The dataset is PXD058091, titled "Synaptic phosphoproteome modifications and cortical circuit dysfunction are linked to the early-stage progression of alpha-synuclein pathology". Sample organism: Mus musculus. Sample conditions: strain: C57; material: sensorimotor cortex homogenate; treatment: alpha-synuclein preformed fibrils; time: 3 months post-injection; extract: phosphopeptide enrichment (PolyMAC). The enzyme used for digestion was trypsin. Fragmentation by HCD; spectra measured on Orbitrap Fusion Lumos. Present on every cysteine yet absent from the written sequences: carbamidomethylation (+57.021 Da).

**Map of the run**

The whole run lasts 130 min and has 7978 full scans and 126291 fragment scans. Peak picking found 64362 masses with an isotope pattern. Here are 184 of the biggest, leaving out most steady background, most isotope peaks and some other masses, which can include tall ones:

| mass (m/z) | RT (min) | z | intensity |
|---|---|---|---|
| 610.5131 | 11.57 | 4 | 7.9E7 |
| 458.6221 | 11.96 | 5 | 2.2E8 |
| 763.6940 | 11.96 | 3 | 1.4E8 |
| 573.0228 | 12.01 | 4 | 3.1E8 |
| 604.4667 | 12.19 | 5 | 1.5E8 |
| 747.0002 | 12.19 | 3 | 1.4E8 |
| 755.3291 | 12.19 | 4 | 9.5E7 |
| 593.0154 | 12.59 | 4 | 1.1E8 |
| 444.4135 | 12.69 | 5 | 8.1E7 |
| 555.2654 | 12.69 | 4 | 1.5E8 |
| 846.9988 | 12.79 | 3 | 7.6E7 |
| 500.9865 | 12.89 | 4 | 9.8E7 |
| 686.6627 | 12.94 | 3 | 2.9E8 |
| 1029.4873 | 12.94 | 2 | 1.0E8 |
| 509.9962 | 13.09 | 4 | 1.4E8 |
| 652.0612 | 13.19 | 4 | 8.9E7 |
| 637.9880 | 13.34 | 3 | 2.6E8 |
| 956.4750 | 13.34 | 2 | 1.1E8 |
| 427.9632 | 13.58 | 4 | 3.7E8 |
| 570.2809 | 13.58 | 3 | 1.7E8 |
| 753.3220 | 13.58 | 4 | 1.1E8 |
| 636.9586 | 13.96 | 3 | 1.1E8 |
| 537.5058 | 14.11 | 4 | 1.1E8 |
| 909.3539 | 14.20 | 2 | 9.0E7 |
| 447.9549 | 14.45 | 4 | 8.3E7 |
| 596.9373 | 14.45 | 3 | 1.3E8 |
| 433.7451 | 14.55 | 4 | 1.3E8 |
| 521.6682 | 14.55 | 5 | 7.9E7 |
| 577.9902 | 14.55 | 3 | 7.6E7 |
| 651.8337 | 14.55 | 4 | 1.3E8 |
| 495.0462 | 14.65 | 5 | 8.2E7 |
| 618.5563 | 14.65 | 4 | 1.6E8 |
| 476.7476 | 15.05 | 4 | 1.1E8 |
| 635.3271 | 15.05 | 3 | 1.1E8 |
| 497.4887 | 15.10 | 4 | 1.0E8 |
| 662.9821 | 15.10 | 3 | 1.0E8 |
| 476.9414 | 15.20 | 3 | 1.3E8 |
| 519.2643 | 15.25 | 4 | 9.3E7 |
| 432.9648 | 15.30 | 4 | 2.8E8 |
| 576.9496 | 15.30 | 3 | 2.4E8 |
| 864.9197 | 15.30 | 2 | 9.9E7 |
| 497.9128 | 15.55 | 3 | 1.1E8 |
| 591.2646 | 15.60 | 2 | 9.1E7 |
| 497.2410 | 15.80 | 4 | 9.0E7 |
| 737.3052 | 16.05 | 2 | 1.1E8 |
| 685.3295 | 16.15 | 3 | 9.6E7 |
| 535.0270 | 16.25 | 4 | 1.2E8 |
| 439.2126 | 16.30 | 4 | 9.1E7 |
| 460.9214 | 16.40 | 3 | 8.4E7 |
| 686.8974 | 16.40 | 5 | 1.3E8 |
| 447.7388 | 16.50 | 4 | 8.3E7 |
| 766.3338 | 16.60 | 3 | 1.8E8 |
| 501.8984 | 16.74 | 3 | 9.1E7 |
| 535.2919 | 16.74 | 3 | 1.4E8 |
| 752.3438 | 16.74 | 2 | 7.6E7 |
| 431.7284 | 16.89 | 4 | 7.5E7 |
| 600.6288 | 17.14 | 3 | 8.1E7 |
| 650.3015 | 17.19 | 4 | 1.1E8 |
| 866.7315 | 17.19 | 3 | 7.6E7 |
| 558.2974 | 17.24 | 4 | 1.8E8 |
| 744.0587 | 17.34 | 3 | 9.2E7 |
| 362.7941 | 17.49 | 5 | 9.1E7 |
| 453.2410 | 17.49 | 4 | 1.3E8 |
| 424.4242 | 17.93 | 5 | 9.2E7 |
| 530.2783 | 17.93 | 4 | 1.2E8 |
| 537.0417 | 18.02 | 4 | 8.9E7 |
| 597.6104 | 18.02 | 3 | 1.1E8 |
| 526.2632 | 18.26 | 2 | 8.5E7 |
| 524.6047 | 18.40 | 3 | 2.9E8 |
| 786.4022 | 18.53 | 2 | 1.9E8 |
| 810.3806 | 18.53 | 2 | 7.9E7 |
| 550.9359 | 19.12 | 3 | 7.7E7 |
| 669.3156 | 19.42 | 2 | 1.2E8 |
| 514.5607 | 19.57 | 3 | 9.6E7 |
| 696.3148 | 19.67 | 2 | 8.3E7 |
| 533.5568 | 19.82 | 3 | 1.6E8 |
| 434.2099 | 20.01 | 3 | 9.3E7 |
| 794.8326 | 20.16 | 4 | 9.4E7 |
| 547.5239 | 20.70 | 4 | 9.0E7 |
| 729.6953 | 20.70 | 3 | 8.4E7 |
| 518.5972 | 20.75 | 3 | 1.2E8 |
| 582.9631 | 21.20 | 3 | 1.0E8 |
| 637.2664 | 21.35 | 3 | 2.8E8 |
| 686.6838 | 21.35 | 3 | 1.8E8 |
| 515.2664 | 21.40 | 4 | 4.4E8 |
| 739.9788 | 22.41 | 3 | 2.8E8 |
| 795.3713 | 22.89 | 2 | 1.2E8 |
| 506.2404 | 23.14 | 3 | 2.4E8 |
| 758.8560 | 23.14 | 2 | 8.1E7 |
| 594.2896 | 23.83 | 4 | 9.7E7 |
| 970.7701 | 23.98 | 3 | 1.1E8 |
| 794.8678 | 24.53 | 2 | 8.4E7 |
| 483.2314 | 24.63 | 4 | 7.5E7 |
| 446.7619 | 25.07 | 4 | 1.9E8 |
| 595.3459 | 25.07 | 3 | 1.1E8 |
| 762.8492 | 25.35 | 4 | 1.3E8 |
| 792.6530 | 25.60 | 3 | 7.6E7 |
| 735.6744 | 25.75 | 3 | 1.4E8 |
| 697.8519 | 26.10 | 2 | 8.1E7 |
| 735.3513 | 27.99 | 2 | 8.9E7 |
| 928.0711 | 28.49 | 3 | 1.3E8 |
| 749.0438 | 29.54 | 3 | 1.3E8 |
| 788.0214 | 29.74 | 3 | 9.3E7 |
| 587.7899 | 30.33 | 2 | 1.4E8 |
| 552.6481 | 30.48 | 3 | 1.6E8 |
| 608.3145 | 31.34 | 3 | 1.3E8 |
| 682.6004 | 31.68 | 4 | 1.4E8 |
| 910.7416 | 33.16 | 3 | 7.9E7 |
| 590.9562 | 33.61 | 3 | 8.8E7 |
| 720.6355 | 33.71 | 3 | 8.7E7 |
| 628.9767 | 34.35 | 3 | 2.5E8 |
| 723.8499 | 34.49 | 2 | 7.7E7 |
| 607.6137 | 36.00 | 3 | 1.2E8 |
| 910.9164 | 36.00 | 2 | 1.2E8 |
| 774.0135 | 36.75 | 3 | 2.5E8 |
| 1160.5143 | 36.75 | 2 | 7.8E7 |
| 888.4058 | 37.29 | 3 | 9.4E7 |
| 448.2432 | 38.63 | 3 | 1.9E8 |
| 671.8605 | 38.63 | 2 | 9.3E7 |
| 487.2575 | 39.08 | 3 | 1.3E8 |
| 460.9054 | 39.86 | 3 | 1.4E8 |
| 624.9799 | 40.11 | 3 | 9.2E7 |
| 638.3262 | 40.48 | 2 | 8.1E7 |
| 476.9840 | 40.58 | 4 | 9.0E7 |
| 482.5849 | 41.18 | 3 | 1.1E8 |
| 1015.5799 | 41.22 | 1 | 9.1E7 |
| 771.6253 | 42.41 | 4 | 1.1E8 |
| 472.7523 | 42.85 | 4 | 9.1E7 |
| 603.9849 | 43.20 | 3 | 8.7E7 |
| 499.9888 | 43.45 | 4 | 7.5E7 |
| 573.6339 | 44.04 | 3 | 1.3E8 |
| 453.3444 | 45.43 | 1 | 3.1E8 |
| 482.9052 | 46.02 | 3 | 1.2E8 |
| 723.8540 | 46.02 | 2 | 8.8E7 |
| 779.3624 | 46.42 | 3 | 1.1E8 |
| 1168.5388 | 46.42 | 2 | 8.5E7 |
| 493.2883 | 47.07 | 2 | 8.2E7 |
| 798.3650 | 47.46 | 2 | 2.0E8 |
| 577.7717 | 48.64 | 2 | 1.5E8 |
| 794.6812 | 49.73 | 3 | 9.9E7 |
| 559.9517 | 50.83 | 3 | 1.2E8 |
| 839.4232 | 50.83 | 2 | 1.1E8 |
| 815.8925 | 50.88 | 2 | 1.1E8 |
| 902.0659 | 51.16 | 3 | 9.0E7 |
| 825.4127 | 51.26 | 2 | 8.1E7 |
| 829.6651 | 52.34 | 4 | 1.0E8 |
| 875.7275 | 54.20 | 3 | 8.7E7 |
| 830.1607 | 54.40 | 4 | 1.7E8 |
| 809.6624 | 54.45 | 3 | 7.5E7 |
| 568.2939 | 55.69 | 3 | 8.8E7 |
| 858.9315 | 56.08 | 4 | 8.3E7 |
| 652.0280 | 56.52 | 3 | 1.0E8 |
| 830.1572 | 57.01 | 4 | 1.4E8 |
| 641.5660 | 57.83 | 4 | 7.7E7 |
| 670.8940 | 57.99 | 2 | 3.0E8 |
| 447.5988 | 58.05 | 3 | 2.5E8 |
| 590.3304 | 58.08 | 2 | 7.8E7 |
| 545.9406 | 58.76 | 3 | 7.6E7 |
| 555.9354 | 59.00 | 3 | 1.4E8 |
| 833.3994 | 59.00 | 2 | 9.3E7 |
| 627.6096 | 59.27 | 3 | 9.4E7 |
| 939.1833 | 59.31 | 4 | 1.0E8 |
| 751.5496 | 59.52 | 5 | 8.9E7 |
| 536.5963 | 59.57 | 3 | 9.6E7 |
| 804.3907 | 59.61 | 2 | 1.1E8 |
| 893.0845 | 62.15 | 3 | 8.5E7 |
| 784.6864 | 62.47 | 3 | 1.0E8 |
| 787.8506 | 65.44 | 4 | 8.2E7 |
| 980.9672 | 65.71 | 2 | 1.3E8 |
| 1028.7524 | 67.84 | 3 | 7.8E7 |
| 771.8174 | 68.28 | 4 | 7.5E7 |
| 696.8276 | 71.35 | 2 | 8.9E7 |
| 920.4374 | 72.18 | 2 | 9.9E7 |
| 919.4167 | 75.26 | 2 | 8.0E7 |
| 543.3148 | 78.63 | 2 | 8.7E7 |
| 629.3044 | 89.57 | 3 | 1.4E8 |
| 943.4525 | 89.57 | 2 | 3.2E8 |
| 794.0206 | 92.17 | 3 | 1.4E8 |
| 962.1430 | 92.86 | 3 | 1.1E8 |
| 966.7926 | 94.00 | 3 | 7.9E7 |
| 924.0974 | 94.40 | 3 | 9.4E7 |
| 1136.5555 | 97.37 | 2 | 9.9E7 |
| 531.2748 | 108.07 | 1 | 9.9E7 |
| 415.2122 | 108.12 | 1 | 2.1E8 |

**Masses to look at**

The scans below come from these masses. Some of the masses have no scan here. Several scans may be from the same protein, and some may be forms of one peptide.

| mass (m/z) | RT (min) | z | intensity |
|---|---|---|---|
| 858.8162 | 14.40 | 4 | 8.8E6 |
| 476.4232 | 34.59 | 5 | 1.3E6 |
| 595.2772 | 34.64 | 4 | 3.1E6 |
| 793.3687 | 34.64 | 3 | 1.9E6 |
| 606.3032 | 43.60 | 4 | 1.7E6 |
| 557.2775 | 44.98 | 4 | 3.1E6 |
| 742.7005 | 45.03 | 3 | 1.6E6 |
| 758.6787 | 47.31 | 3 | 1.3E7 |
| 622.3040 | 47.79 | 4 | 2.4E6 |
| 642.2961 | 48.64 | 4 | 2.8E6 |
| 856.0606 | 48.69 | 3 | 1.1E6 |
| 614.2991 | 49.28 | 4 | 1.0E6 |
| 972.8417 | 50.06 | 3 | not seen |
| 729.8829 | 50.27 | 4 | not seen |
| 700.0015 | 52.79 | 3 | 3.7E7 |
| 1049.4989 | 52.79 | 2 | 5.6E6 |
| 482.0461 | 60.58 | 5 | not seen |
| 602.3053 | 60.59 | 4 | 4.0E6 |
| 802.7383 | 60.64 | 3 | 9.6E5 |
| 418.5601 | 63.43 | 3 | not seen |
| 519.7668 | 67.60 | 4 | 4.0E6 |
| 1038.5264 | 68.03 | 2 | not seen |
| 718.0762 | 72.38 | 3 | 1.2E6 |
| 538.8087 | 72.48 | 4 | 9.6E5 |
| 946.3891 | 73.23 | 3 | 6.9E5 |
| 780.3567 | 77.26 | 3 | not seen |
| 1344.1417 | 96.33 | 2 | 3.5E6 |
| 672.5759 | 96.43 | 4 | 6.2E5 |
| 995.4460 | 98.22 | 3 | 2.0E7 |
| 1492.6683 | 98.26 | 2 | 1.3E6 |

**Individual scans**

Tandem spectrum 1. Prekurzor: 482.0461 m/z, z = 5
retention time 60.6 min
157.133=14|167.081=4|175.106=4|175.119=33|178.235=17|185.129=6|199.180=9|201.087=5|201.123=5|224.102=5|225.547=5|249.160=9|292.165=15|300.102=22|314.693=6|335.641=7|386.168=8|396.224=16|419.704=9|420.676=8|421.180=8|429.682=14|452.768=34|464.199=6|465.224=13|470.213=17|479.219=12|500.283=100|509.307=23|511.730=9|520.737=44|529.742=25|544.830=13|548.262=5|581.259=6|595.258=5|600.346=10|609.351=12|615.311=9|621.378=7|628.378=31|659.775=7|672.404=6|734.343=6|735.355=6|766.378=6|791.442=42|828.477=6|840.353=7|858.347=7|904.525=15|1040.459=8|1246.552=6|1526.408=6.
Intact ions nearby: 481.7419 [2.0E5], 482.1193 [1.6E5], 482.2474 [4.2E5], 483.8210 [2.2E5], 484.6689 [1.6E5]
Matches:
  DSKDSHTSVTMEALLYKPIDR - 0.99
Protein: Active breakpoint cluster region-related protein (Abr, Q5SSL4)
Assignments:
mz,ion
157.133,internal AL-CO
175.119,y1
185.129,internal AL
201.087,internal EA
201.123,internal VT
224.102,b6+++
292.165,internal YK
314.693,y5++
335.641,b6++
386.168,b7++
396.224,y6++
420.676,b8-H2O++
421.180,b8-H2O++ 13C
429.682,b8++
452.768,y7++
470.213,b9-H2O++
479.219,b9++
500.283,y4
509.307,y8++
520.737,b10-H2O++
529.742,b10++
544.830,y9++
595.258,b11++
600.346,y10-H2O++
609.351,y10++
628.378,y5
659.775,b12++
791.442,y6
840.353,b8-H2O
858.347,b8
904.525,y7
1040.459,b10-H2O

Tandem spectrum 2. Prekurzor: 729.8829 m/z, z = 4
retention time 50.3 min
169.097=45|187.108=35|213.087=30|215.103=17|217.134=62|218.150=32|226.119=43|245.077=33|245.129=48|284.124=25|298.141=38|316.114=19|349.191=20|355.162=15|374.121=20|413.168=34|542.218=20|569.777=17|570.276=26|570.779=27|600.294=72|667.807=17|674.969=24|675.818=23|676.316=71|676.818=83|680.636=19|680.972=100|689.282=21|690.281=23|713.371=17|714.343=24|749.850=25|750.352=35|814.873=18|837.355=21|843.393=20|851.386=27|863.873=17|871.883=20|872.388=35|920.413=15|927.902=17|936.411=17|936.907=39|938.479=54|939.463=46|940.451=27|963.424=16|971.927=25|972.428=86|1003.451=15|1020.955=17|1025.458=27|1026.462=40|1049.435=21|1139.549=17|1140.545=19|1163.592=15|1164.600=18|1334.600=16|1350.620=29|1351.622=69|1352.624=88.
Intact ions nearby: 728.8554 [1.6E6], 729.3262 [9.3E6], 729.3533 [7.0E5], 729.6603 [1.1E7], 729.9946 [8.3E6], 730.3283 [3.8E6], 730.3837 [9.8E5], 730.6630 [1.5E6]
Matches:
  DVSAPPPVSKPPAPTQPSPQPQIPCPAR - 0.60
Protein: Pyruvate dehydrogenase protein X component, mitochondrial (Pdhx, Q8BKZ9), if the peptide is right
Assignments:
mz,ion
187.108,a2
215.103,b2
284.124,b3-H2O
355.162,b4-H2O
600.294,y5
713.371,y6
938.479,y8
1163.592,y10
1164.600,y10 13C
Another precursor seems to contribute: FPAEDEFPDLSSHNNHMAK [z=3] - y2 218.150, b2 245.129, y3 349.191, y7 851.386, y9 1025.458, y12 1350.620

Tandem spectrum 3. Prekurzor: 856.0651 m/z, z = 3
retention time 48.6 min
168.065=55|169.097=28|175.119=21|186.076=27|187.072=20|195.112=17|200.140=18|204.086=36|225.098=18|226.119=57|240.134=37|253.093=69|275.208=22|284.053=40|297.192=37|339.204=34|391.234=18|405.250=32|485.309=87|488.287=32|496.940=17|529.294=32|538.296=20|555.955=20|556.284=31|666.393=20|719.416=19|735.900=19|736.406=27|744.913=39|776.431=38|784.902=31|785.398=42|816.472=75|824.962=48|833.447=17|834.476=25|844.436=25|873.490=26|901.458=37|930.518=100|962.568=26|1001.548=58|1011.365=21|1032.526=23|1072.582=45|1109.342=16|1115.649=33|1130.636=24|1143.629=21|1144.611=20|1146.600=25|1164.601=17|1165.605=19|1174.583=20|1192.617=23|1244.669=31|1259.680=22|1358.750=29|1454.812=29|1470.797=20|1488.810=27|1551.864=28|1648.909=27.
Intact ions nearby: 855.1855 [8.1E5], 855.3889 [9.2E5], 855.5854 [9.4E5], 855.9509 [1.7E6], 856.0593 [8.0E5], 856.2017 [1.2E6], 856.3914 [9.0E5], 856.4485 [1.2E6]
Matches:
  DHS(ph)SQSEEEVVEGEKEVEALKK - 0.40
  DHSS(ph)QSEEEVVEGEKEVEALKK - 0.30
  DHSSQS(ph)EEEVVEGEKEVEALKK - 0.15
Protein: BCL2/adenovirus E1B 19 kDa protein-interacting protein 3-like (Bnip3l, Q9Z2F7)
Assignments, taking the likeliest candidate:
mz,ion
225.098,a2
253.093,b2
275.208,y2
816.472,y7
1011.365,b9-H3PO4
1109.342,b9
1130.636,y10
1259.680,y11
1358.750,y12

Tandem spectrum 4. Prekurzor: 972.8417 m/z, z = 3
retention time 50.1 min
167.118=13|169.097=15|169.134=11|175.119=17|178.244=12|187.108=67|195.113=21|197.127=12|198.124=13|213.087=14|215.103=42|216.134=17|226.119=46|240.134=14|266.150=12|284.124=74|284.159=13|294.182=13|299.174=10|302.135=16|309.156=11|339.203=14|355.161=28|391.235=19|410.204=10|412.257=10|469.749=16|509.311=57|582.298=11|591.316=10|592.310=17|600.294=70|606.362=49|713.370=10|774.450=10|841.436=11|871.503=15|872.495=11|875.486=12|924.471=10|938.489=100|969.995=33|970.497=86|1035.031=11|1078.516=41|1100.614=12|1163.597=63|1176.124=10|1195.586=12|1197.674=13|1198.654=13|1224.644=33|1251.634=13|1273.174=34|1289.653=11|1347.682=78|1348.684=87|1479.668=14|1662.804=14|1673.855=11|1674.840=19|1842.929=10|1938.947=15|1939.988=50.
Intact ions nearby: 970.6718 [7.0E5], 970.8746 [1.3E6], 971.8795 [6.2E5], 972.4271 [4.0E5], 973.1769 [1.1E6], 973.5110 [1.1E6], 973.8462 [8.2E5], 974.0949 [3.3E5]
Matches:
  DVSAPPPVSKPPAPTQPSPQPQIPCPAR - 0.90
Protein: Pyruvate dehydrogenase protein X component, mitochondrial (Pdhx, Q8BKZ9)
Assignments:
mz,ion
167.118,internal PP-CO
169.097,internal AP
169.134,internal PV-CO
175.119,y1
187.108,a2
195.113,internal PP
197.127,internal PV
198.124,internal QP-CO
215.103,b2
216.134,internal SK
226.119,internal QP
266.150,internal APP
284.124,b3-H2O
284.159,internal PVS
294.182,internal PPV
302.135,b3
339.203,internal PQI
355.161,b4-H2O
391.235,internal PPPV
410.204,internal QPSP
412.257,internal PVSK
469.749,y8++
509.311,internal PPVSK
582.298,y10++
592.310,internal PPAPTQ
600.294,y5
606.362,internal PPPVSK
713.370,y6
841.436,y7
938.489,y8
969.995,y18++
1163.597,y10
1347.682,y12
1348.684,y12 13C
1673.855,y15

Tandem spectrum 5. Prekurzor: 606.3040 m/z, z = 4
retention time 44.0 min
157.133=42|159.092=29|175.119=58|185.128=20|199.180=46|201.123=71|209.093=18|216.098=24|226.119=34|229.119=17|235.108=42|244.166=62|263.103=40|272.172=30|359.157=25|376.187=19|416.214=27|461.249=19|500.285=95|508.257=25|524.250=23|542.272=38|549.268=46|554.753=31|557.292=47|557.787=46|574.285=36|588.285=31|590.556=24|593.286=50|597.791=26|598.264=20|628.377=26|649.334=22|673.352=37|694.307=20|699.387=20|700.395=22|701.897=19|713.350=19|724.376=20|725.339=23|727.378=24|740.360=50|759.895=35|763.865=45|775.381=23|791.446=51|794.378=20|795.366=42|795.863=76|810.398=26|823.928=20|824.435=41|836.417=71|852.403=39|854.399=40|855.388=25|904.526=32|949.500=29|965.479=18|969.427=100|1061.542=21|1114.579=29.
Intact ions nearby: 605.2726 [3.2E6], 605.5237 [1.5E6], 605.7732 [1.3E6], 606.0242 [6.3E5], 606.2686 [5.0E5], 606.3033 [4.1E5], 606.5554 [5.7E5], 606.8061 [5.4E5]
Against scan 1, the neutral mass is about 15.99 Da heavier. Shared peaks include that scan's y1, y4, y5, y6 and y7.
Matches:
  DSKDSHTSVTM(ox)EALLYKPIDR - 0.90
Protein: Active breakpoint cluster region-related protein (Abr, Q5SSL4)
Assignments:
mz,ion
175.119,y1
500.285,y4
628.377,y5
694.307,b13-H2O++
724.376,y12-H2O++
791.446,y6
904.526,y7

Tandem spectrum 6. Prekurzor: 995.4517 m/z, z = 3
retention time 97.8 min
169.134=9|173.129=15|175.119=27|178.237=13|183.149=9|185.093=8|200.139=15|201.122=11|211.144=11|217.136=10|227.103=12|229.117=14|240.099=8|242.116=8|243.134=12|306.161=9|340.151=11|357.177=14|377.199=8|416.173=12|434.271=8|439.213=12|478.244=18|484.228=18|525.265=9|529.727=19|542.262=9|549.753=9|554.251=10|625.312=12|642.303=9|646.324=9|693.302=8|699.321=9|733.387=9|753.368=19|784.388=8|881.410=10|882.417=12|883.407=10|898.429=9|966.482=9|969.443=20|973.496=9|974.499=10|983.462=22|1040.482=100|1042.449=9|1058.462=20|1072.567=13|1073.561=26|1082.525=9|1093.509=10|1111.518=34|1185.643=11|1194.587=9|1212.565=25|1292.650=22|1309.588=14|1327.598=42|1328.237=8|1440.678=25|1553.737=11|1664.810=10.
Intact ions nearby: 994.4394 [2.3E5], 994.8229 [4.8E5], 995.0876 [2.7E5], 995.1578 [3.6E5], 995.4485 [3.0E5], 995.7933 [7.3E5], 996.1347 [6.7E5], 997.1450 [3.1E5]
Matches:
  (pyro)-QVGVDCQQCMLEILDTAGTEQFTAMR - 0.99
Protein: a variant or close relative of Ras-related protein Rap-1A (Rap1a, P62835)
Assignments:
mz,ion
175.119,y1
201.122,internal LD-CO
229.117,internal LD
243.134,internal LE
306.161,y2
377.199,y3
478.244,y4
625.312,y5
753.368,y6
882.417,y7
983.462,y8
1040.482,y9
1093.509,y10-H2O
1111.518,y10
1212.565,y11
1327.598,y12
1440.678,y13
1664.810,y15-H2O

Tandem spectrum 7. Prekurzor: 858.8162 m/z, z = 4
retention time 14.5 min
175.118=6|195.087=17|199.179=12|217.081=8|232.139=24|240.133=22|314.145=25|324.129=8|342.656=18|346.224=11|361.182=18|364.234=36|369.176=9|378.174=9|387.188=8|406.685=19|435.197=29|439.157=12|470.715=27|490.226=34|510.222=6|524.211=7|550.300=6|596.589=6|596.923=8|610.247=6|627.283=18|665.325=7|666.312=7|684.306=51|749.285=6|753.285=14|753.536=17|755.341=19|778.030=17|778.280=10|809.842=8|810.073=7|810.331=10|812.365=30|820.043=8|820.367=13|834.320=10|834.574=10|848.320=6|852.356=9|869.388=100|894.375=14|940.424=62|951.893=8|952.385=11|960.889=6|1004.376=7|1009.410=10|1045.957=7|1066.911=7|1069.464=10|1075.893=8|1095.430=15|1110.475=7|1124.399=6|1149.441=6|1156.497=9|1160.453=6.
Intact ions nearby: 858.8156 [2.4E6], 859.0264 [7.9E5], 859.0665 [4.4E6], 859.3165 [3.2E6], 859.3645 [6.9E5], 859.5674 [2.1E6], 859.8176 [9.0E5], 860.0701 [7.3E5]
Matches: unassigned

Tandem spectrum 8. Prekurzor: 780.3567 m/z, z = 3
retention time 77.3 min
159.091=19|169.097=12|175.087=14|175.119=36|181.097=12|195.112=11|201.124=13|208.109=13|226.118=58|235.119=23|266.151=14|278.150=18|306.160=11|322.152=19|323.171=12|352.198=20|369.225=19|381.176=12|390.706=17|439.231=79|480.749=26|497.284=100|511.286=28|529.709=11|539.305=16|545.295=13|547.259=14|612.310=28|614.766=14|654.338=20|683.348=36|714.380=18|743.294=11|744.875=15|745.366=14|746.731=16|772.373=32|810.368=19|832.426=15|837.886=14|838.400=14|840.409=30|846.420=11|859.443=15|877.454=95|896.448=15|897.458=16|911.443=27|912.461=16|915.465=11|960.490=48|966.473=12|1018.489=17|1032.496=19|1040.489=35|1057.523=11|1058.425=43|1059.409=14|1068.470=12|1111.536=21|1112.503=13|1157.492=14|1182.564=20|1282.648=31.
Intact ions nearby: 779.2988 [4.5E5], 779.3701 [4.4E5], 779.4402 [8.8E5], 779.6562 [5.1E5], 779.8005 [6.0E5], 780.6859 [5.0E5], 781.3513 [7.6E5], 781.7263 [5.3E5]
Matches:
  DSDGRPDWEVAAEAWDNHLR - 0.99
Protein: Ubiquitin carboxyl-terminal hydrolase 32 (Usp32, F8VPZ3)
Assignments:
mz,ion
159.091,imm(W)
175.119,y1
529.709,b9++
539.305,y4
547.259,y9-H2O++
614.766,b11++
654.338,y5
743.294,b7
840.409,y6
911.443,y7
1040.489,y8
1058.425,b9
1111.536,y9
1112.503,y19++
1157.492,b10
1182.564,y10

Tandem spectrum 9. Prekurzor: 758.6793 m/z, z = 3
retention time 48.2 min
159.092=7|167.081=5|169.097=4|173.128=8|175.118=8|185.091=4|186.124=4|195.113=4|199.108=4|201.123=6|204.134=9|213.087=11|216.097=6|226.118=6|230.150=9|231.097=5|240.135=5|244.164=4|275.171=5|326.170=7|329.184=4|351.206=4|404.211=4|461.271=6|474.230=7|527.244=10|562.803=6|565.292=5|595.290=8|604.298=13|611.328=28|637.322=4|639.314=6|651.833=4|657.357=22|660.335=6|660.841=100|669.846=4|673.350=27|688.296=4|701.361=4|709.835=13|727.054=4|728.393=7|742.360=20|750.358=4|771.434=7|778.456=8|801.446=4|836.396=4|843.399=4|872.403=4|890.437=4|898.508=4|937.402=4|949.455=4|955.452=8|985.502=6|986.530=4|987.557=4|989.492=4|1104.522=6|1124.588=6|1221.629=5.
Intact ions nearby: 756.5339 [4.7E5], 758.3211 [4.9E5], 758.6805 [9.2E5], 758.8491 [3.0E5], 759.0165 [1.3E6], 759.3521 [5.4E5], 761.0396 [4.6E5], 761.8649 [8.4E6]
Matches:
  SQGGGDSVSPT(ph)PPEGLAPGVEAGK - 0.65
  SQGGGDSVS(ph)PTPPEGLAPGVEAGK - 0.30
Protein: Active breakpoint cluster region-related protein (Abr, Q5SSL4)
Assignments, taking the likeliest candidate:
mz,ion
186.124,y2-H2O
204.134,y2
216.097,b2
226.118,internal APG
275.171,y3
329.184,y7++
404.211,y4
562.803,y12++
611.328,y13++
657.357,y7
688.296,b8
701.361,y15-H3PO4++
728.393,y8
750.358,y15++
843.399,y17++
898.508,y10
1124.588,y12
1221.629,y13

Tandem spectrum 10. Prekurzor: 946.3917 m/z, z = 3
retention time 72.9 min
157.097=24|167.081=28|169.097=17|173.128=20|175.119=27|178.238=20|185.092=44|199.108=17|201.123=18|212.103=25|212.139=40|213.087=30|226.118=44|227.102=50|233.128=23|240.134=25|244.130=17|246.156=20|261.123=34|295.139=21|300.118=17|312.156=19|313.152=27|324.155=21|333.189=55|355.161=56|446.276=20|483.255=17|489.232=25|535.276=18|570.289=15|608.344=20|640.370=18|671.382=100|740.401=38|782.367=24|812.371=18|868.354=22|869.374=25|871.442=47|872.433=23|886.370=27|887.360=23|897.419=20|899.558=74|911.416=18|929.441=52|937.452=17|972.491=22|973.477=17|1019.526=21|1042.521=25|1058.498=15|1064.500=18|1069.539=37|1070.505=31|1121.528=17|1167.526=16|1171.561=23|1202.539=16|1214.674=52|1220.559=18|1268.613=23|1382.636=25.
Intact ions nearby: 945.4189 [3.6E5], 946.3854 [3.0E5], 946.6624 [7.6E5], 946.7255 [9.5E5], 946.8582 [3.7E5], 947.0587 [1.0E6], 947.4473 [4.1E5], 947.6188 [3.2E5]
Matches:
  GPPEGSETMPYIDES(ph)PTMS(ph)PQLSAR - 0.80
Protein: Active breakpoint cluster region-related protein (Abr, Q5SSL4), if the peptide is right
Assignments:
mz,ion
175.119,y1
246.156,y2
324.155,internal PPE
333.189,y3
446.276,y4
489.232,internal PYID
535.276,y10-H3PO4++
671.382,y6
740.401,y7-H3PO4
868.354,b9-H2O
871.442,y8-H3PO4
886.370,b9
972.491,y9-H3PO4
1069.539,y10-H3PO4
1167.526,y10

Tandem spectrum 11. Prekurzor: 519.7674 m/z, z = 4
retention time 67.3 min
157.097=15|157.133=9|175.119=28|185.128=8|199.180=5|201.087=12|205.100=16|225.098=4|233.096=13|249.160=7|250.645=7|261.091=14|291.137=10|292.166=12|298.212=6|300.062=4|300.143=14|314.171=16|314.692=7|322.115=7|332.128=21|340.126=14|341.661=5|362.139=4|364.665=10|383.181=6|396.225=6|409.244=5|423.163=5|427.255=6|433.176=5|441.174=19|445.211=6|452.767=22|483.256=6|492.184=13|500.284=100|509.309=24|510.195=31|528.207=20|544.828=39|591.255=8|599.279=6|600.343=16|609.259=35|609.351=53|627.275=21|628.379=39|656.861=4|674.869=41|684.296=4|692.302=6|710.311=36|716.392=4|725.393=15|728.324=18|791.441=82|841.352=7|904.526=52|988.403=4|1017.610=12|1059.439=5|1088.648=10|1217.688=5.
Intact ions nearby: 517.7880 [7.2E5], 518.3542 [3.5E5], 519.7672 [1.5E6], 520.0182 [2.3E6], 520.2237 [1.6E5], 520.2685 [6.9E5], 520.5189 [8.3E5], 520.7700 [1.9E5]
Compared with scan 1, the neutral mass is about 330.15 Da lighter. Recurring here: scan 1's y5++, y6, y6++, y7, y7++, y8++, y9++ and y10++. Shifted by that mass, divided by the ion's charge: that scan's b8 to 528.207 (b5 here), b10++ to 364.665 (b7++ here).
Matches:
  DSHTSVTMEALLYKPIDR - 0.99
Protein: Active breakpoint cluster region-related protein (Abr, Q5SSL4)
Assignments:
mz,ion
157.133,internal AL-CO
175.119,y1
185.128,internal AL
201.087,internal EA
205.100,internal TM-CO
225.098,internal SH
233.096,internal TM
250.645,y4++
261.091,internal ME
292.166,internal YK
298.212,internal ALL
314.171,internal EAL
314.692,y5++
322.115,b3-H2O
332.128,internal MEA
340.126,b3
362.139,internal TME
364.665,b7++
396.225,y6++
423.163,b4-H2O
427.255,internal EALL
433.176,internal TMEA
441.174,b4
445.211,internal MEAL
452.767,y7++
483.256,y4-NH3
500.284,y4
509.309,y8++
510.195,b5-H2O
528.207,b5
544.828,y9++
599.279,a6
600.343,y10-H2O++
609.259,b6-H2O
609.351,y10++
627.275,b6
628.379,y5
674.869,y11++
710.311,b7-H2O
716.392,y12-H2O++
725.393,y12++
728.324,b7
791.441,y6
841.352,b8-H2O
904.526,y7
988.403,b9
1017.610,y8
1059.439,b10
1088.648,y9
1217.688,y10

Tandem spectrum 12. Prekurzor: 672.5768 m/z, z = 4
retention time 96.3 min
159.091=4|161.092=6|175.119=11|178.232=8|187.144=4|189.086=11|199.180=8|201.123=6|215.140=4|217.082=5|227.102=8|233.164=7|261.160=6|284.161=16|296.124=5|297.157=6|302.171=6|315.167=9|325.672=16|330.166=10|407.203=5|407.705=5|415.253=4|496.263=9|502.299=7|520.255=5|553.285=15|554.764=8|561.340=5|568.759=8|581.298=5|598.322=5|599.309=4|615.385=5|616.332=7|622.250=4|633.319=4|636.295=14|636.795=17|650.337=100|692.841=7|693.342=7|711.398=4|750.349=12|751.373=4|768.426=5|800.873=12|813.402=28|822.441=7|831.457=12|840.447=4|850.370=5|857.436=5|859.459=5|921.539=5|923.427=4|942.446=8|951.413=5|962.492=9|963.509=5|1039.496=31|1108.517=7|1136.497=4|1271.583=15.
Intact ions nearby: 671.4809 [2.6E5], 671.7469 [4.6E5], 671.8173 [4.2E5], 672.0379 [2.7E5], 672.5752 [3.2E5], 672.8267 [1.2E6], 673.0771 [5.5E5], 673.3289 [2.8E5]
Matches:
  STLINSLFLTDLYS(ph)PEYPGPSHR - 0.99
Protein: Septin-7 (Septin7, O55131)
Assignments:
mz,ion
161.092,a2
175.119,y1
187.144,internal TL-CO
189.086,b2
201.123,internal SL
215.140,internal TL
217.082,internal TD
227.102,internal PE
233.164,internal LF-CO
261.160,internal LF
284.161,b3-H2O
297.157,internal INS-H2O
302.171,b3
315.167,internal INS
325.672,y6++
330.166,internal LTD
407.203,y7++
407.705,y7++ 13C
415.253,b4
496.263,y4
520.255,y9++
553.285,y5
554.764,y10-H3PO4++
598.322,b6-H2O
599.309,b6-NH3
616.332,b6
633.319,y6-NH3
636.295,y11-H3PO4++
636.795,y11-H3PO4++ 13C
650.337,y6
692.841,y12-H3PO4++
693.342,y12-H3PO4++ 13C
711.398,b7-H2O
750.349,y13-H3PO4++
800.873,y14-H3PO4++
813.402,y7
859.459,b8-NH3
942.446,y8
1039.496,y9
1108.517,y10-H3PO4
1271.583,y11-H3PO4

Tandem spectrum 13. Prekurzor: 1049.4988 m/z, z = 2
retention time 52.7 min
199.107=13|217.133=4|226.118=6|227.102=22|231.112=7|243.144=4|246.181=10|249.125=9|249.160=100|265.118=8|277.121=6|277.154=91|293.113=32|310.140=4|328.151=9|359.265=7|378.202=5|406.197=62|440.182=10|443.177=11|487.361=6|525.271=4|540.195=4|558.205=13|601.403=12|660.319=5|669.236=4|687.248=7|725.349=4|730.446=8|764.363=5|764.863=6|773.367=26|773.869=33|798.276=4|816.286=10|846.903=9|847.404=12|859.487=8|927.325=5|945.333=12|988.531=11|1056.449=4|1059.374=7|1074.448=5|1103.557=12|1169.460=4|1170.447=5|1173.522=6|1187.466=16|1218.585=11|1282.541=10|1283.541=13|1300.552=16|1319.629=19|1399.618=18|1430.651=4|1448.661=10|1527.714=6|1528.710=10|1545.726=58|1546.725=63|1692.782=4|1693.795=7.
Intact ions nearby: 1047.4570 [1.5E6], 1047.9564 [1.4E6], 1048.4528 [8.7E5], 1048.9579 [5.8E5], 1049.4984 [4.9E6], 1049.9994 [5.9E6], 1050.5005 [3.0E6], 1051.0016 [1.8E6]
Matches:
  IYEFPETDDEEENKLVK - 0.99
Protein: Septin-7 (Septin7, O55131)
Assignments:
mz,ion
199.107,internal PE-CO
227.102,internal PE
243.144,internal NK
246.181,y2
249.125,internal EF-CO
249.160,a2
265.118,internal YE-CO
277.121,internal EF
277.154,b2
293.113,internal YE
310.140,internal PET-H2O
328.151,internal PET
359.265,y3
378.202,a3
406.197,b3
440.182,internal YEF
443.177,internal PETD
487.361,y4
558.205,internal PETDD
601.403,y5
660.319,y11++
687.248,internal PETDDE
730.446,y6
764.363,y13-H2O++
764.863,y13-H2O++ 13C
773.367,y13++
773.869,y13++ 13C
846.903,y14++
847.404,y14++ 13C
859.487,y7
988.531,y8
1103.557,y9
1218.585,y10
1319.629,y11
1527.714,y13-H2O
1528.710,y13-NH3
1545.726,y13
1546.725,y13 13C
1692.782,y14
1693.795,y14 13C

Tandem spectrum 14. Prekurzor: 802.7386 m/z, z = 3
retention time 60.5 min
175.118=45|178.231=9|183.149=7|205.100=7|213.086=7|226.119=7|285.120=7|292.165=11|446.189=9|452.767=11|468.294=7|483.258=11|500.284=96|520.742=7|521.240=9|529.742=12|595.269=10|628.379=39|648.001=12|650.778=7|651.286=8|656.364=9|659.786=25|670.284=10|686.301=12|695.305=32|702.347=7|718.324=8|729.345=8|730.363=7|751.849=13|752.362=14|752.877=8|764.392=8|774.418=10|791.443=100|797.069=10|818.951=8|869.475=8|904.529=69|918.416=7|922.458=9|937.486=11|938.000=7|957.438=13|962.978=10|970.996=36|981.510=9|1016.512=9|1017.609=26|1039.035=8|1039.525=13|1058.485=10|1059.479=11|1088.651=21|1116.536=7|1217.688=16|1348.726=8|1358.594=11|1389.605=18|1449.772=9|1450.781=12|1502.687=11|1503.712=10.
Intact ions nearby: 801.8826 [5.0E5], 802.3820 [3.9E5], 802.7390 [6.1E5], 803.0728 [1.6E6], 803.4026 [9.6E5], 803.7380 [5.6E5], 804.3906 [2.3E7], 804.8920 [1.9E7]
Same neutral mass as scan 1, in a different charge state and at about the same time. Recurring here: that scan's b11++, b12++, y1, y4, y5, y6, y7 and y7++.
Matches:
  DSKDSHTSVTMEALLYKPIDR - 0.99
Protein: Active breakpoint cluster region-related protein (Abr, Q5SSL4)
Assignments:
mz,ion
175.118,y1
292.165,internal YK
446.189,b4
452.767,y7++
483.258,y4-NH3
500.284,y4
520.742,b10-H2O++
529.742,b10++
595.269,b11++
628.379,y5
650.778,b12-H2O++
659.786,b12++
670.284,b6
686.301,b13-H2O++
695.305,b13++
751.849,b14++
764.392,y20+++
774.418,y6-NH3
791.443,y6
797.069,precursor-NH3+++
904.529,y7
937.486,y16++
957.438,b9
1017.609,y8
1058.485,b10
1088.651,y9
1116.536,b20++
1217.688,y10
1348.726,y11
1389.605,b13
1449.772,y12
1450.781,y12 13C
1502.687,b14

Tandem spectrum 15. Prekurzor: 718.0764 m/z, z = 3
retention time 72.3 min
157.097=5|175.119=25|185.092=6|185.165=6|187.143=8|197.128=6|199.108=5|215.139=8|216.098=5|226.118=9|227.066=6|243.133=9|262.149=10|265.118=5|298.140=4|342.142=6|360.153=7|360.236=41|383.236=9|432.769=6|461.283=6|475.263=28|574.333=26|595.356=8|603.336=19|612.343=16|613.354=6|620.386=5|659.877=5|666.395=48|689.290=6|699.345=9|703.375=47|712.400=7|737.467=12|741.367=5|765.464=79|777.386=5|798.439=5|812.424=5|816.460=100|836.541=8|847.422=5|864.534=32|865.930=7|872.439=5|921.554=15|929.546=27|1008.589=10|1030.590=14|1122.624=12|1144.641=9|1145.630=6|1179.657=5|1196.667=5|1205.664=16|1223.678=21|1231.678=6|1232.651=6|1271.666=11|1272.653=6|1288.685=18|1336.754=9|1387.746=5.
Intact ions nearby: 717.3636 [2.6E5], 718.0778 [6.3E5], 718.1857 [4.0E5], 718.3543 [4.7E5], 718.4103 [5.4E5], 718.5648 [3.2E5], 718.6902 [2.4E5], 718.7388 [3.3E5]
Matches:
  DRLPLAVVGSNTIIEVN(deam)GKR - 0.85
Protein: Septin-7 (Septin7, O55131)
Assignments:
mz,ion
157.097,internal VG
175.119,y1
187.143,internal TI-CO
197.128,internal TI-H2O
215.139,internal TI
216.098,internal NT
243.133,internal IE
360.153,internal GSNT
360.236,y3
383.236,b7++
432.769,b8++
461.283,b9++
475.263,y4
574.333,y5
595.356,b5
603.336,b12-H2O++
612.343,b12++
659.877,b13-H2O++
666.395,b6
703.375,y6
712.400,precursor-NH3+++
737.467,a7
765.464,b7
816.460,y7
836.541,a8
864.534,b8
921.554,b9
929.546,y8
1008.589,b10
1030.590,y9
1122.624,b11
1144.641,y10
1205.664,b12-H2O
1223.678,b12
1231.678,y11
1271.666,y12-NH3
1288.685,y12
1336.754,b13
1387.746,y13

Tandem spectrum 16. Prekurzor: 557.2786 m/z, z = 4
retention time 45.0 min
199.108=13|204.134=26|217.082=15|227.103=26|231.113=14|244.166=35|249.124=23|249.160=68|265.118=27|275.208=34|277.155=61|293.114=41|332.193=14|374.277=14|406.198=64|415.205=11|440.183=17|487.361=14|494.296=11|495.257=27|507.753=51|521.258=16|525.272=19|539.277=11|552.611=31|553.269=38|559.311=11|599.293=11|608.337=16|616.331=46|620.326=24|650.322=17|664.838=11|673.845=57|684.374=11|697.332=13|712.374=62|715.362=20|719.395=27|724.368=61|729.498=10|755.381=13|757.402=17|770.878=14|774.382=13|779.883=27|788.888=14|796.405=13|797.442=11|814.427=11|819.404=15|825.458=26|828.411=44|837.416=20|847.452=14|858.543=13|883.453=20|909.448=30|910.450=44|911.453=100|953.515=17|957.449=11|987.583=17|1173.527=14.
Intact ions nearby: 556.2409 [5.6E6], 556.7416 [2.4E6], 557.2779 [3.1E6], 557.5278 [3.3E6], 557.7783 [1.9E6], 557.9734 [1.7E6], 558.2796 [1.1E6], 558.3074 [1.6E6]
Compared with scan 13, the neutral mass is about 128.10 Da heavier. Shared peaks include scan 13's b2 and b3. Moved by the same mass: that scan's y2 to 374.277 (y3 here), y3 to 487.361 (y4 here), y5 to 729.498 (y6 here), y6 to 858.543 (y7 here), y7 to 987.583 (y8 here).
Matches:
  IYEFPETDDEEENKLVKK - 0.99
Protein: Septin-7 (Septin7, O55131)
Assignments:
mz,ion
199.108,internal PE-CO
217.082,internal TD
227.103,internal PE
249.160,a2
265.118,internal YE-CO
275.208,y2
277.155,b2
293.114,internal YE
374.277,y3
406.198,b3
440.183,internal YEF
487.361,y4
494.296,y8++
525.272,a4
553.269,b4
616.331,y10++
650.322,b5
664.838,y11-H2O++
673.845,y11++
715.362,y12-H2O++
724.368,y12++
729.498,y6
779.883,y13-H2O++
788.888,y13++
828.411,y14-H2O++
837.416,y14++
858.543,y7
987.583,y8
Another precursor seems to contribute: RPNSGSLIQVVTTDGK [z=3] - y2 204.134, y5 521.258, b6 599.293, y6 620.326, b7 712.374, y7 719.395, b8 825.458, y8 847.452, b9 953.515

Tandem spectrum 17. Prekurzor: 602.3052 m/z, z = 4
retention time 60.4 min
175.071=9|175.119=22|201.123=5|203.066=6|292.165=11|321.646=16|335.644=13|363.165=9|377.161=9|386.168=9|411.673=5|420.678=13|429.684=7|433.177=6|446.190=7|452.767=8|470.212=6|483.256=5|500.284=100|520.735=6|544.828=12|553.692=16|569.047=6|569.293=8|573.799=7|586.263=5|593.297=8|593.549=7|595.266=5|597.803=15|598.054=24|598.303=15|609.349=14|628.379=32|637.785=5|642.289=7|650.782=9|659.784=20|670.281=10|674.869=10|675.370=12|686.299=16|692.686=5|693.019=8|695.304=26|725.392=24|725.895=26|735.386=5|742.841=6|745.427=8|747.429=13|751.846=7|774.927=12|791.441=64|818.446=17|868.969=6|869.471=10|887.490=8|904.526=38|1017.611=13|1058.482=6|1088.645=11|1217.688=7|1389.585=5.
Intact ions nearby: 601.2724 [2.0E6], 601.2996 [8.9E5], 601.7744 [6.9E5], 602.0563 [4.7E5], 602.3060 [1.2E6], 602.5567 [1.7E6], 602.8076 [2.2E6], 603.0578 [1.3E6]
Same neutral mass as scan 14, at another charge and at about the same time. Shared peaks include scan 14's y4, y5, y6, y7, y7++, y8, y9 and y10.
Matches:
  DSKDSHTSVTMEALLYKPIDR - 0.99
Protein: Active breakpoint cluster region-related protein (Abr, Q5SSL4)
Assignments:
mz,ion
175.071,a2
175.119,y1
201.123,internal VT
203.066,b2
292.165,internal YK
335.644,b6++
377.161,b7-H2O++
386.168,b7++
420.678,b8-H2O++
429.684,b8++
433.177,internal TMEA
446.190,b4
452.767,y7++
470.212,b9-H2O++
483.256,y4-NH3
500.284,y4
520.735,b10-H2O++
544.828,y9++
586.263,b11-H2O++
595.266,b11++
597.803,precursor-H2O++++
598.054,precursor-NH3++++
598.303,precursor-NH3++++ 13C
609.349,y10++
628.379,y5
642.289,a6
650.782,b12-H2O++
659.784,b12++
670.281,b6
674.869,y11++
675.370,y11++ 13C
686.299,b13-H2O++
692.686,y18+++
693.019,y18+++ 13C
695.304,b13++
725.392,y12++
725.895,y12++ 13C
735.386,y19+++
742.841,b14-H2O++
751.846,b14++
774.927,y13++
791.441,y6
818.446,y14++
868.969,y15++
869.471,y15++ 13C
904.526,y7
1017.611,y8
1058.482,b10
1088.645,y9
1217.688,y10

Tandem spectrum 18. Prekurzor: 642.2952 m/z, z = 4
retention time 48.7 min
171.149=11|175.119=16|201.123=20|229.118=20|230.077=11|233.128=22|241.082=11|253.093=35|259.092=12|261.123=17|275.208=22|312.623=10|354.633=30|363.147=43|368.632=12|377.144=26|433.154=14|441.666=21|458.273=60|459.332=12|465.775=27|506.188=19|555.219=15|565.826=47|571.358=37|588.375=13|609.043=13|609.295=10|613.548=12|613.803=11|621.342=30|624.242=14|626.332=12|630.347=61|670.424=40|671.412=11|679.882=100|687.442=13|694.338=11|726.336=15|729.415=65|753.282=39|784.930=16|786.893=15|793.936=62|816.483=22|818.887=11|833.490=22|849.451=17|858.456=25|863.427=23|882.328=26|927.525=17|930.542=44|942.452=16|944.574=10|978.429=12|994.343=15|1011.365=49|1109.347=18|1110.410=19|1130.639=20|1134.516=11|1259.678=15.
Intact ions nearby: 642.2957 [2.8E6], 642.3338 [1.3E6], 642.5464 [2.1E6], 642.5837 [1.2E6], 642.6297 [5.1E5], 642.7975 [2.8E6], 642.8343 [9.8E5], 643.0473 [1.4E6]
Matches:
  DHSSQS(ph)EEEVVEGEKEVEALKK - 0.65
  DHSS(ph)QSEEEVVEGEKEVEALKK - 0.15
  DHS(ph)SQSEEEVVEGEKEVEALKK - 0.15
Protein: BCL2/adenovirus E1B 19 kDa protein-interacting protein 3-like (Bnip3l, Q9Z2F7)
Assignments, taking the likeliest candidate:
mz,ion
201.123,internal EV-CO
229.118,internal EV
241.082,internal EE-H2O
253.093,b2
259.092,internal EE
275.208,y2
312.623,b6-H3PO4++
377.144,b7-H3PO4++
441.666,b8-H3PO4++
459.332,y4
506.188,b9-H3PO4++
555.219,b5
565.826,y10++
588.375,y5
621.342,y11-H2O++
624.242,b6-H3PO4
630.347,y11++
679.882,y12++
687.442,y6
729.415,y13++
753.282,b7-H3PO4
784.930,y14-H2O++
793.936,y14++
816.483,y7
849.451,y15-H2O++
858.456,y15++
882.328,b8-H3PO4
944.574,y8
1011.365,b9-H3PO4
1109.347,b9
1130.639,y10
1259.678,y11

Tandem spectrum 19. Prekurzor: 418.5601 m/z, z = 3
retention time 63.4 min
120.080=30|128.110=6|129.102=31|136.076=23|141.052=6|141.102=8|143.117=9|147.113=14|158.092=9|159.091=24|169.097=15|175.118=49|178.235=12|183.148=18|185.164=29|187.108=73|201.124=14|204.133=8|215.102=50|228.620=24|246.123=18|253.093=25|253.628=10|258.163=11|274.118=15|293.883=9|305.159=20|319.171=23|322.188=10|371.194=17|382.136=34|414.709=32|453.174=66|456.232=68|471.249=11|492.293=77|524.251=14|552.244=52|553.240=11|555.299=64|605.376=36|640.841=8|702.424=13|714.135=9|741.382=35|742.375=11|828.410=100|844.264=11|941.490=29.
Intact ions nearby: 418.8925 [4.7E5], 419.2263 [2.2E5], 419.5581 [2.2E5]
Matches:
  DHEAVPLGIFR - 0.99
Protein: Tubulin polyglutamylase complex subunit 1 (Tpgs1, Q99MS8)
Assignments:
mz,ion
120.080,imm(F)
158.092,y1-NH3
175.118,y1
253.093,b2
305.159,y2-NH3
322.188,y2
382.136,b3
453.174,b4
492.293,y4
552.244,b5
605.376,y5
702.424,y6
Another precursor seems to contribute: VDVLSWVHGSR [z=3] - b2 215.102, y3 319.171, y4 456.232, y5 555.299, y6 741.382, y7 828.410, y8 941.490

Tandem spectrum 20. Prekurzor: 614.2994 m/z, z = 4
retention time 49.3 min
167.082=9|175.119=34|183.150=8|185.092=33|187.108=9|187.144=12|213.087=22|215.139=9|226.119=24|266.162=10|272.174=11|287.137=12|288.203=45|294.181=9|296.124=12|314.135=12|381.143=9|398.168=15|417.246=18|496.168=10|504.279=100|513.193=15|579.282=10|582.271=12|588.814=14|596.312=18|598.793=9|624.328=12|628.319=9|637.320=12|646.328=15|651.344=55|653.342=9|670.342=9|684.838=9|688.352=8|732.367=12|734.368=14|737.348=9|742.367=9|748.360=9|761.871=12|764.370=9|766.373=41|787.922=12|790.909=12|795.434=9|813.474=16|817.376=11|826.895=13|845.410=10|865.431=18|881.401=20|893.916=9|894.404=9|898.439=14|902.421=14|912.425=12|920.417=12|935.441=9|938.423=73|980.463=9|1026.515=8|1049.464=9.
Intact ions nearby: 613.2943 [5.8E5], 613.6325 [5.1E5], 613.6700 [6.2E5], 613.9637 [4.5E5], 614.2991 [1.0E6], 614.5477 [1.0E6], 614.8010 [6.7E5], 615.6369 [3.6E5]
Matches:
  DPTLCQHKPLTPQGDDFSELR - 0.99
Protein: Ubiquitin carboxyl-terminal hydrolase 32 (Usp32, F8VPZ3)
Assignments:
mz,ion
175.119,y1
185.092,a2
187.144,internal TL-CO
213.087,b2
215.139,internal TL
226.119,internal PQ
266.162,internal HK
288.203,y2
296.124,b3-H2O
314.135,b3
398.168,internal PQGD
417.246,y3
504.279,y4
513.193,internal PQGDD
582.271,y10++
637.320,b11-H2O++
646.328,b11++
651.344,y5
748.360,y6-H2O
766.373,y6
881.401,y7
893.916,b16-NH3++
902.421,b16++
920.417,y8-H2O
938.423,y8
980.463,b8
1049.464,y9-NH3

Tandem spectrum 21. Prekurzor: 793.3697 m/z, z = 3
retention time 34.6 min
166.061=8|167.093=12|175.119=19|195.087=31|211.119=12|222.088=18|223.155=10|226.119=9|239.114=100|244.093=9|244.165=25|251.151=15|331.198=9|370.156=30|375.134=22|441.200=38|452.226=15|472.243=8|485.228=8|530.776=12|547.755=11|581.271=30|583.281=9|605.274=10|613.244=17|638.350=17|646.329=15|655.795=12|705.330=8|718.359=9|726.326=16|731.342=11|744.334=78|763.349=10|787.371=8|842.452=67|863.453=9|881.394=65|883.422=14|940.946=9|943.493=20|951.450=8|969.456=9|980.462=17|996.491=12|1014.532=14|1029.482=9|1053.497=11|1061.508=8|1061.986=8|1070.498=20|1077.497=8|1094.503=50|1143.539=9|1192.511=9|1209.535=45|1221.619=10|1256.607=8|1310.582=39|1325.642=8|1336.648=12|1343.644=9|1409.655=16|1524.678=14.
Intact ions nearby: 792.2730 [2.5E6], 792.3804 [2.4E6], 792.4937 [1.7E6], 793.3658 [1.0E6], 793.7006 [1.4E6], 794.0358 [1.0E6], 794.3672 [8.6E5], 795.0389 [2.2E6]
Matches:
  THMQDLKDVTN(deam)NVHYENYR - 0.99
Protein: Septin-7 (Septin7, O55131)
Assignments:
mz,ion
175.119,y1
211.119,a2
239.114,b2
244.093,internal QD
370.156,b3
375.134,internal MQD
441.200,y6++
452.226,y3
472.243,internal DLKD
485.228,b8++
547.755,y8++
581.271,y4
605.274,y9++
613.244,b5
655.795,y10++
705.330,y11++
726.326,b6
744.334,y5
787.371,precursor-H2O+++
881.394,y6
940.946,y15++
969.456,b8
980.462,y7
1061.986,y17-NH3++
1070.498,y17++
1094.503,y8
1192.511,y9-NH3
1209.535,y9
1310.582,y10
1409.655,y11
1524.678,y12

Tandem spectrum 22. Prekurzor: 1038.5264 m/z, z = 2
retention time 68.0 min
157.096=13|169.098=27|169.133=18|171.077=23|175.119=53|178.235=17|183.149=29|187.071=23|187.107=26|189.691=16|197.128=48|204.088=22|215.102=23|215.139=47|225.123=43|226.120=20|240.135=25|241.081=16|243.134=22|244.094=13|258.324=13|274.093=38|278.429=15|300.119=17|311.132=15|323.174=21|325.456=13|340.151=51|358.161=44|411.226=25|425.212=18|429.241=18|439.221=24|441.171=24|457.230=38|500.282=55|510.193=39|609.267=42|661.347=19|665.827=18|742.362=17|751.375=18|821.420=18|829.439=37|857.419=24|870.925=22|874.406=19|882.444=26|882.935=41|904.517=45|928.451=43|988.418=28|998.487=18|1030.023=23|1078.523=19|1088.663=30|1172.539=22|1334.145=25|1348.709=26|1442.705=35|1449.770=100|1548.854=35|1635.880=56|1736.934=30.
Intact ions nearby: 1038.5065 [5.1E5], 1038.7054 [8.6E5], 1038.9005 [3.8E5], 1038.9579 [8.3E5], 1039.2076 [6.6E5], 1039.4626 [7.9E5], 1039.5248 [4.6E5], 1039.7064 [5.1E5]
Same neutral mass as scan 11, at another charge. The peaks in common include scan 11's b4, b9, y1, y4, y7 and y9.
Matches:
  DSHTSVTMEALLYKPIDR - 0.99
Protein: Active breakpoint cluster region-related protein (Abr, Q5SSL4)
Assignments:
mz,ion
175.119,y1
425.212,internal HTSV
441.171,b4
500.282,y4
510.193,b5-H2O
609.267,b6-H2O
904.517,y7
988.418,b9
1030.023,precursor-NH3++
1088.663,y9
1172.539,b11
1348.709,y11
1449.770,y12
1548.854,y13
1635.880,y14
1736.934,y15

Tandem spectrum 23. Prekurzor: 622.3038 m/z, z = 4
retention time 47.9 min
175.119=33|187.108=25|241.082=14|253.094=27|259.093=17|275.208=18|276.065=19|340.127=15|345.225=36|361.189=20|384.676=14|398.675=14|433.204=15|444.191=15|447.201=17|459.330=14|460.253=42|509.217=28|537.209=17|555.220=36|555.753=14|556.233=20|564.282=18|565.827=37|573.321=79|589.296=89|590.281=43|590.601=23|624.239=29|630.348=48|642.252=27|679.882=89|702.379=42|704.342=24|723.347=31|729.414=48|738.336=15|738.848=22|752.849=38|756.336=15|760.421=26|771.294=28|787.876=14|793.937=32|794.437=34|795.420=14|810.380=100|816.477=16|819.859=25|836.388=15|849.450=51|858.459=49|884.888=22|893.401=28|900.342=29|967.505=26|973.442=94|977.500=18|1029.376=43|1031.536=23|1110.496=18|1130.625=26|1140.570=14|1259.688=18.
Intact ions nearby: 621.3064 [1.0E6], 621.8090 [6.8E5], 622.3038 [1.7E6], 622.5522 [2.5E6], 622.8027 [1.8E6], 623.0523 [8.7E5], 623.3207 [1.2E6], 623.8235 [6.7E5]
Matches:
  DHSSQSEEEVVEGEKEVEALKK - 0.99
Protein: BCL2/adenovirus E1B 19 kDa protein-interacting protein 3-like (Bnip3l, Q9Z2F7)
Assignments:
mz,ion
253.094,b2
275.208,y2
340.127,b3
459.330,y4
537.209,b5-H2O
555.220,b5
565.827,y10++
624.239,b6-H2O
630.348,y11++
642.252,b6
679.882,y12++
729.414,y13++
771.294,b7
793.937,y14++
794.437,y14++ 13C
816.477,y7
849.450,y15-H2O++
858.459,y15++
900.342,b8
1029.376,b9
1259.688,y11
Another precursor seems to contribute: DCQLNAHKDHQYQFLEDAVR [z=4] - y1 175.119, b2 276.065, y3 345.225, y4 460.253, y5 589.296, y6 702.379, y9 1140.570

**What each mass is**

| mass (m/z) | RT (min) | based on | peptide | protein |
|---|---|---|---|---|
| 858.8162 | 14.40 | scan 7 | no label | - |
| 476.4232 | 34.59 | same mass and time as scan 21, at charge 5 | THMQDLKDVTN(deam)NVHYENYR | Septin7 |
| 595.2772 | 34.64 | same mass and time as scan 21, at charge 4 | THMQDLKDVTN(deam)NVHYENYR | Septin7 |
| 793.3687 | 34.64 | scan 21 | THMQDLKDVTN(deam)NVHYENYR | Septin7 |
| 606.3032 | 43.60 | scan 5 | DSKDSHTSVTM(ox)EALLYKPIDR | Abr |
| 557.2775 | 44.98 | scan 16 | IYEFPETDDEEENKLVKK | Septin7 |
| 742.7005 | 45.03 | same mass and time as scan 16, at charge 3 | IYEFPETDDEEENKLVKK | Septin7 |
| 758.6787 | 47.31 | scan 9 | SQGGGDSVSPT(ph)PPEGLAPGVEAGK (site uncertain) | Abr |
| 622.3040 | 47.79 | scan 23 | DHSSQSEEEVVEGEKEVEALKK | Bnip3l |
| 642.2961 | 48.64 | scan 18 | DHSSQS(ph)EEEVVEGEKEVEALKK (site uncertain) | Bnip3l |
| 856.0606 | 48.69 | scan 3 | DHS(ph)SQSEEEVVEGEKEVEALKK (site uncertain) | Bnip3l |
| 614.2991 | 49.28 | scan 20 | DPTLCQHKPLTPQGDDFSELR | Usp32 |
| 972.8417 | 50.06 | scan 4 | DVSAPPPVSKPPAPTQPSPQPQIPCPAR | Pdhx |
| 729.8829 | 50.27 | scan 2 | DVSAPPPVSKPPAPTQPSPQPQIPCPAR (uncertain) | Pdhx, if the peptide is right |
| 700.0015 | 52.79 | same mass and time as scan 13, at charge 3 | IYEFPETDDEEENKLVK | Septin7 |
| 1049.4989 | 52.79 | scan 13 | IYEFPETDDEEENKLVK | Septin7 |
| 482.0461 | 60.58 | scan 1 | DSKDSHTSVTMEALLYKPIDR | Abr |
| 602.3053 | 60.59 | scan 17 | DSKDSHTSVTMEALLYKPIDR | Abr |
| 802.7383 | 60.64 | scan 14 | DSKDSHTSVTMEALLYKPIDR | Abr |
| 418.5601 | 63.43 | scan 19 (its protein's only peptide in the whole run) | DHEAVPLGIFR | Tpgs1 (rests on one peptide) |
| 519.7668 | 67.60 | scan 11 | DSHTSVTMEALLYKPIDR | Abr |
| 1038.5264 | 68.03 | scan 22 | DSHTSVTMEALLYKPIDR | Abr |
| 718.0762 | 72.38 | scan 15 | DRLPLAVVGSNTIIEVN(deam)GKR | Septin7 |
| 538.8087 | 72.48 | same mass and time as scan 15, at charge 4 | DRLPLAVVGSNTIIEVN(deam)GKR | Septin7 |
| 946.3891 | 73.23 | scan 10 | GPPEGSETMPYIDES(ph)PTMS(ph)PQLSAR (uncertain) | Abr, if the peptide is right |
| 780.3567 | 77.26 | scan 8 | DSDGRPDWEVAAEAWDNHLR | Usp32 |
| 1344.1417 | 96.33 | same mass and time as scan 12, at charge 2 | STLINSLFLTDLYS(ph)PEYPGPSHR | Septin7 |
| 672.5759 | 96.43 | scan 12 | STLINSLFLTDLYS(ph)PEYPGPSHR | Septin7 |
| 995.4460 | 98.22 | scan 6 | (pyro)-QVGVDCQQCMLEILDTAGTEQFTAMR | a variant or close relative of Rap1a |
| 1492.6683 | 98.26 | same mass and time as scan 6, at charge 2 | (pyro)-QVGVDCQQCMLEILDTAGTEQFTAMR | a variant or close relative of Rap1a |

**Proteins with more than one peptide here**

- Scans 1, 5, 9, 11, 14, 17 and 22: 3 peptides of Active breakpoint cluster region-related protein (Abr, Q5SSL4). These scans cover residues 64-87 and 222-242 of its 859 residues. Scan 10 may belong here too.
- Scans 8 and 20: 2 peptides of Ubiquitin carboxyl-terminal hydrolase 32 (Usp32, F8VPZ3). These scans cover residues 854-873 and 1316-1336 of its 1604 residues.
- Scans 12, 13, 15, 16 and 21: 5 peptides of Septin-7 (Septin7, O55131). These scans cover residues 63-85, 221-238, 241-260 and 291-309 of its 436 residues.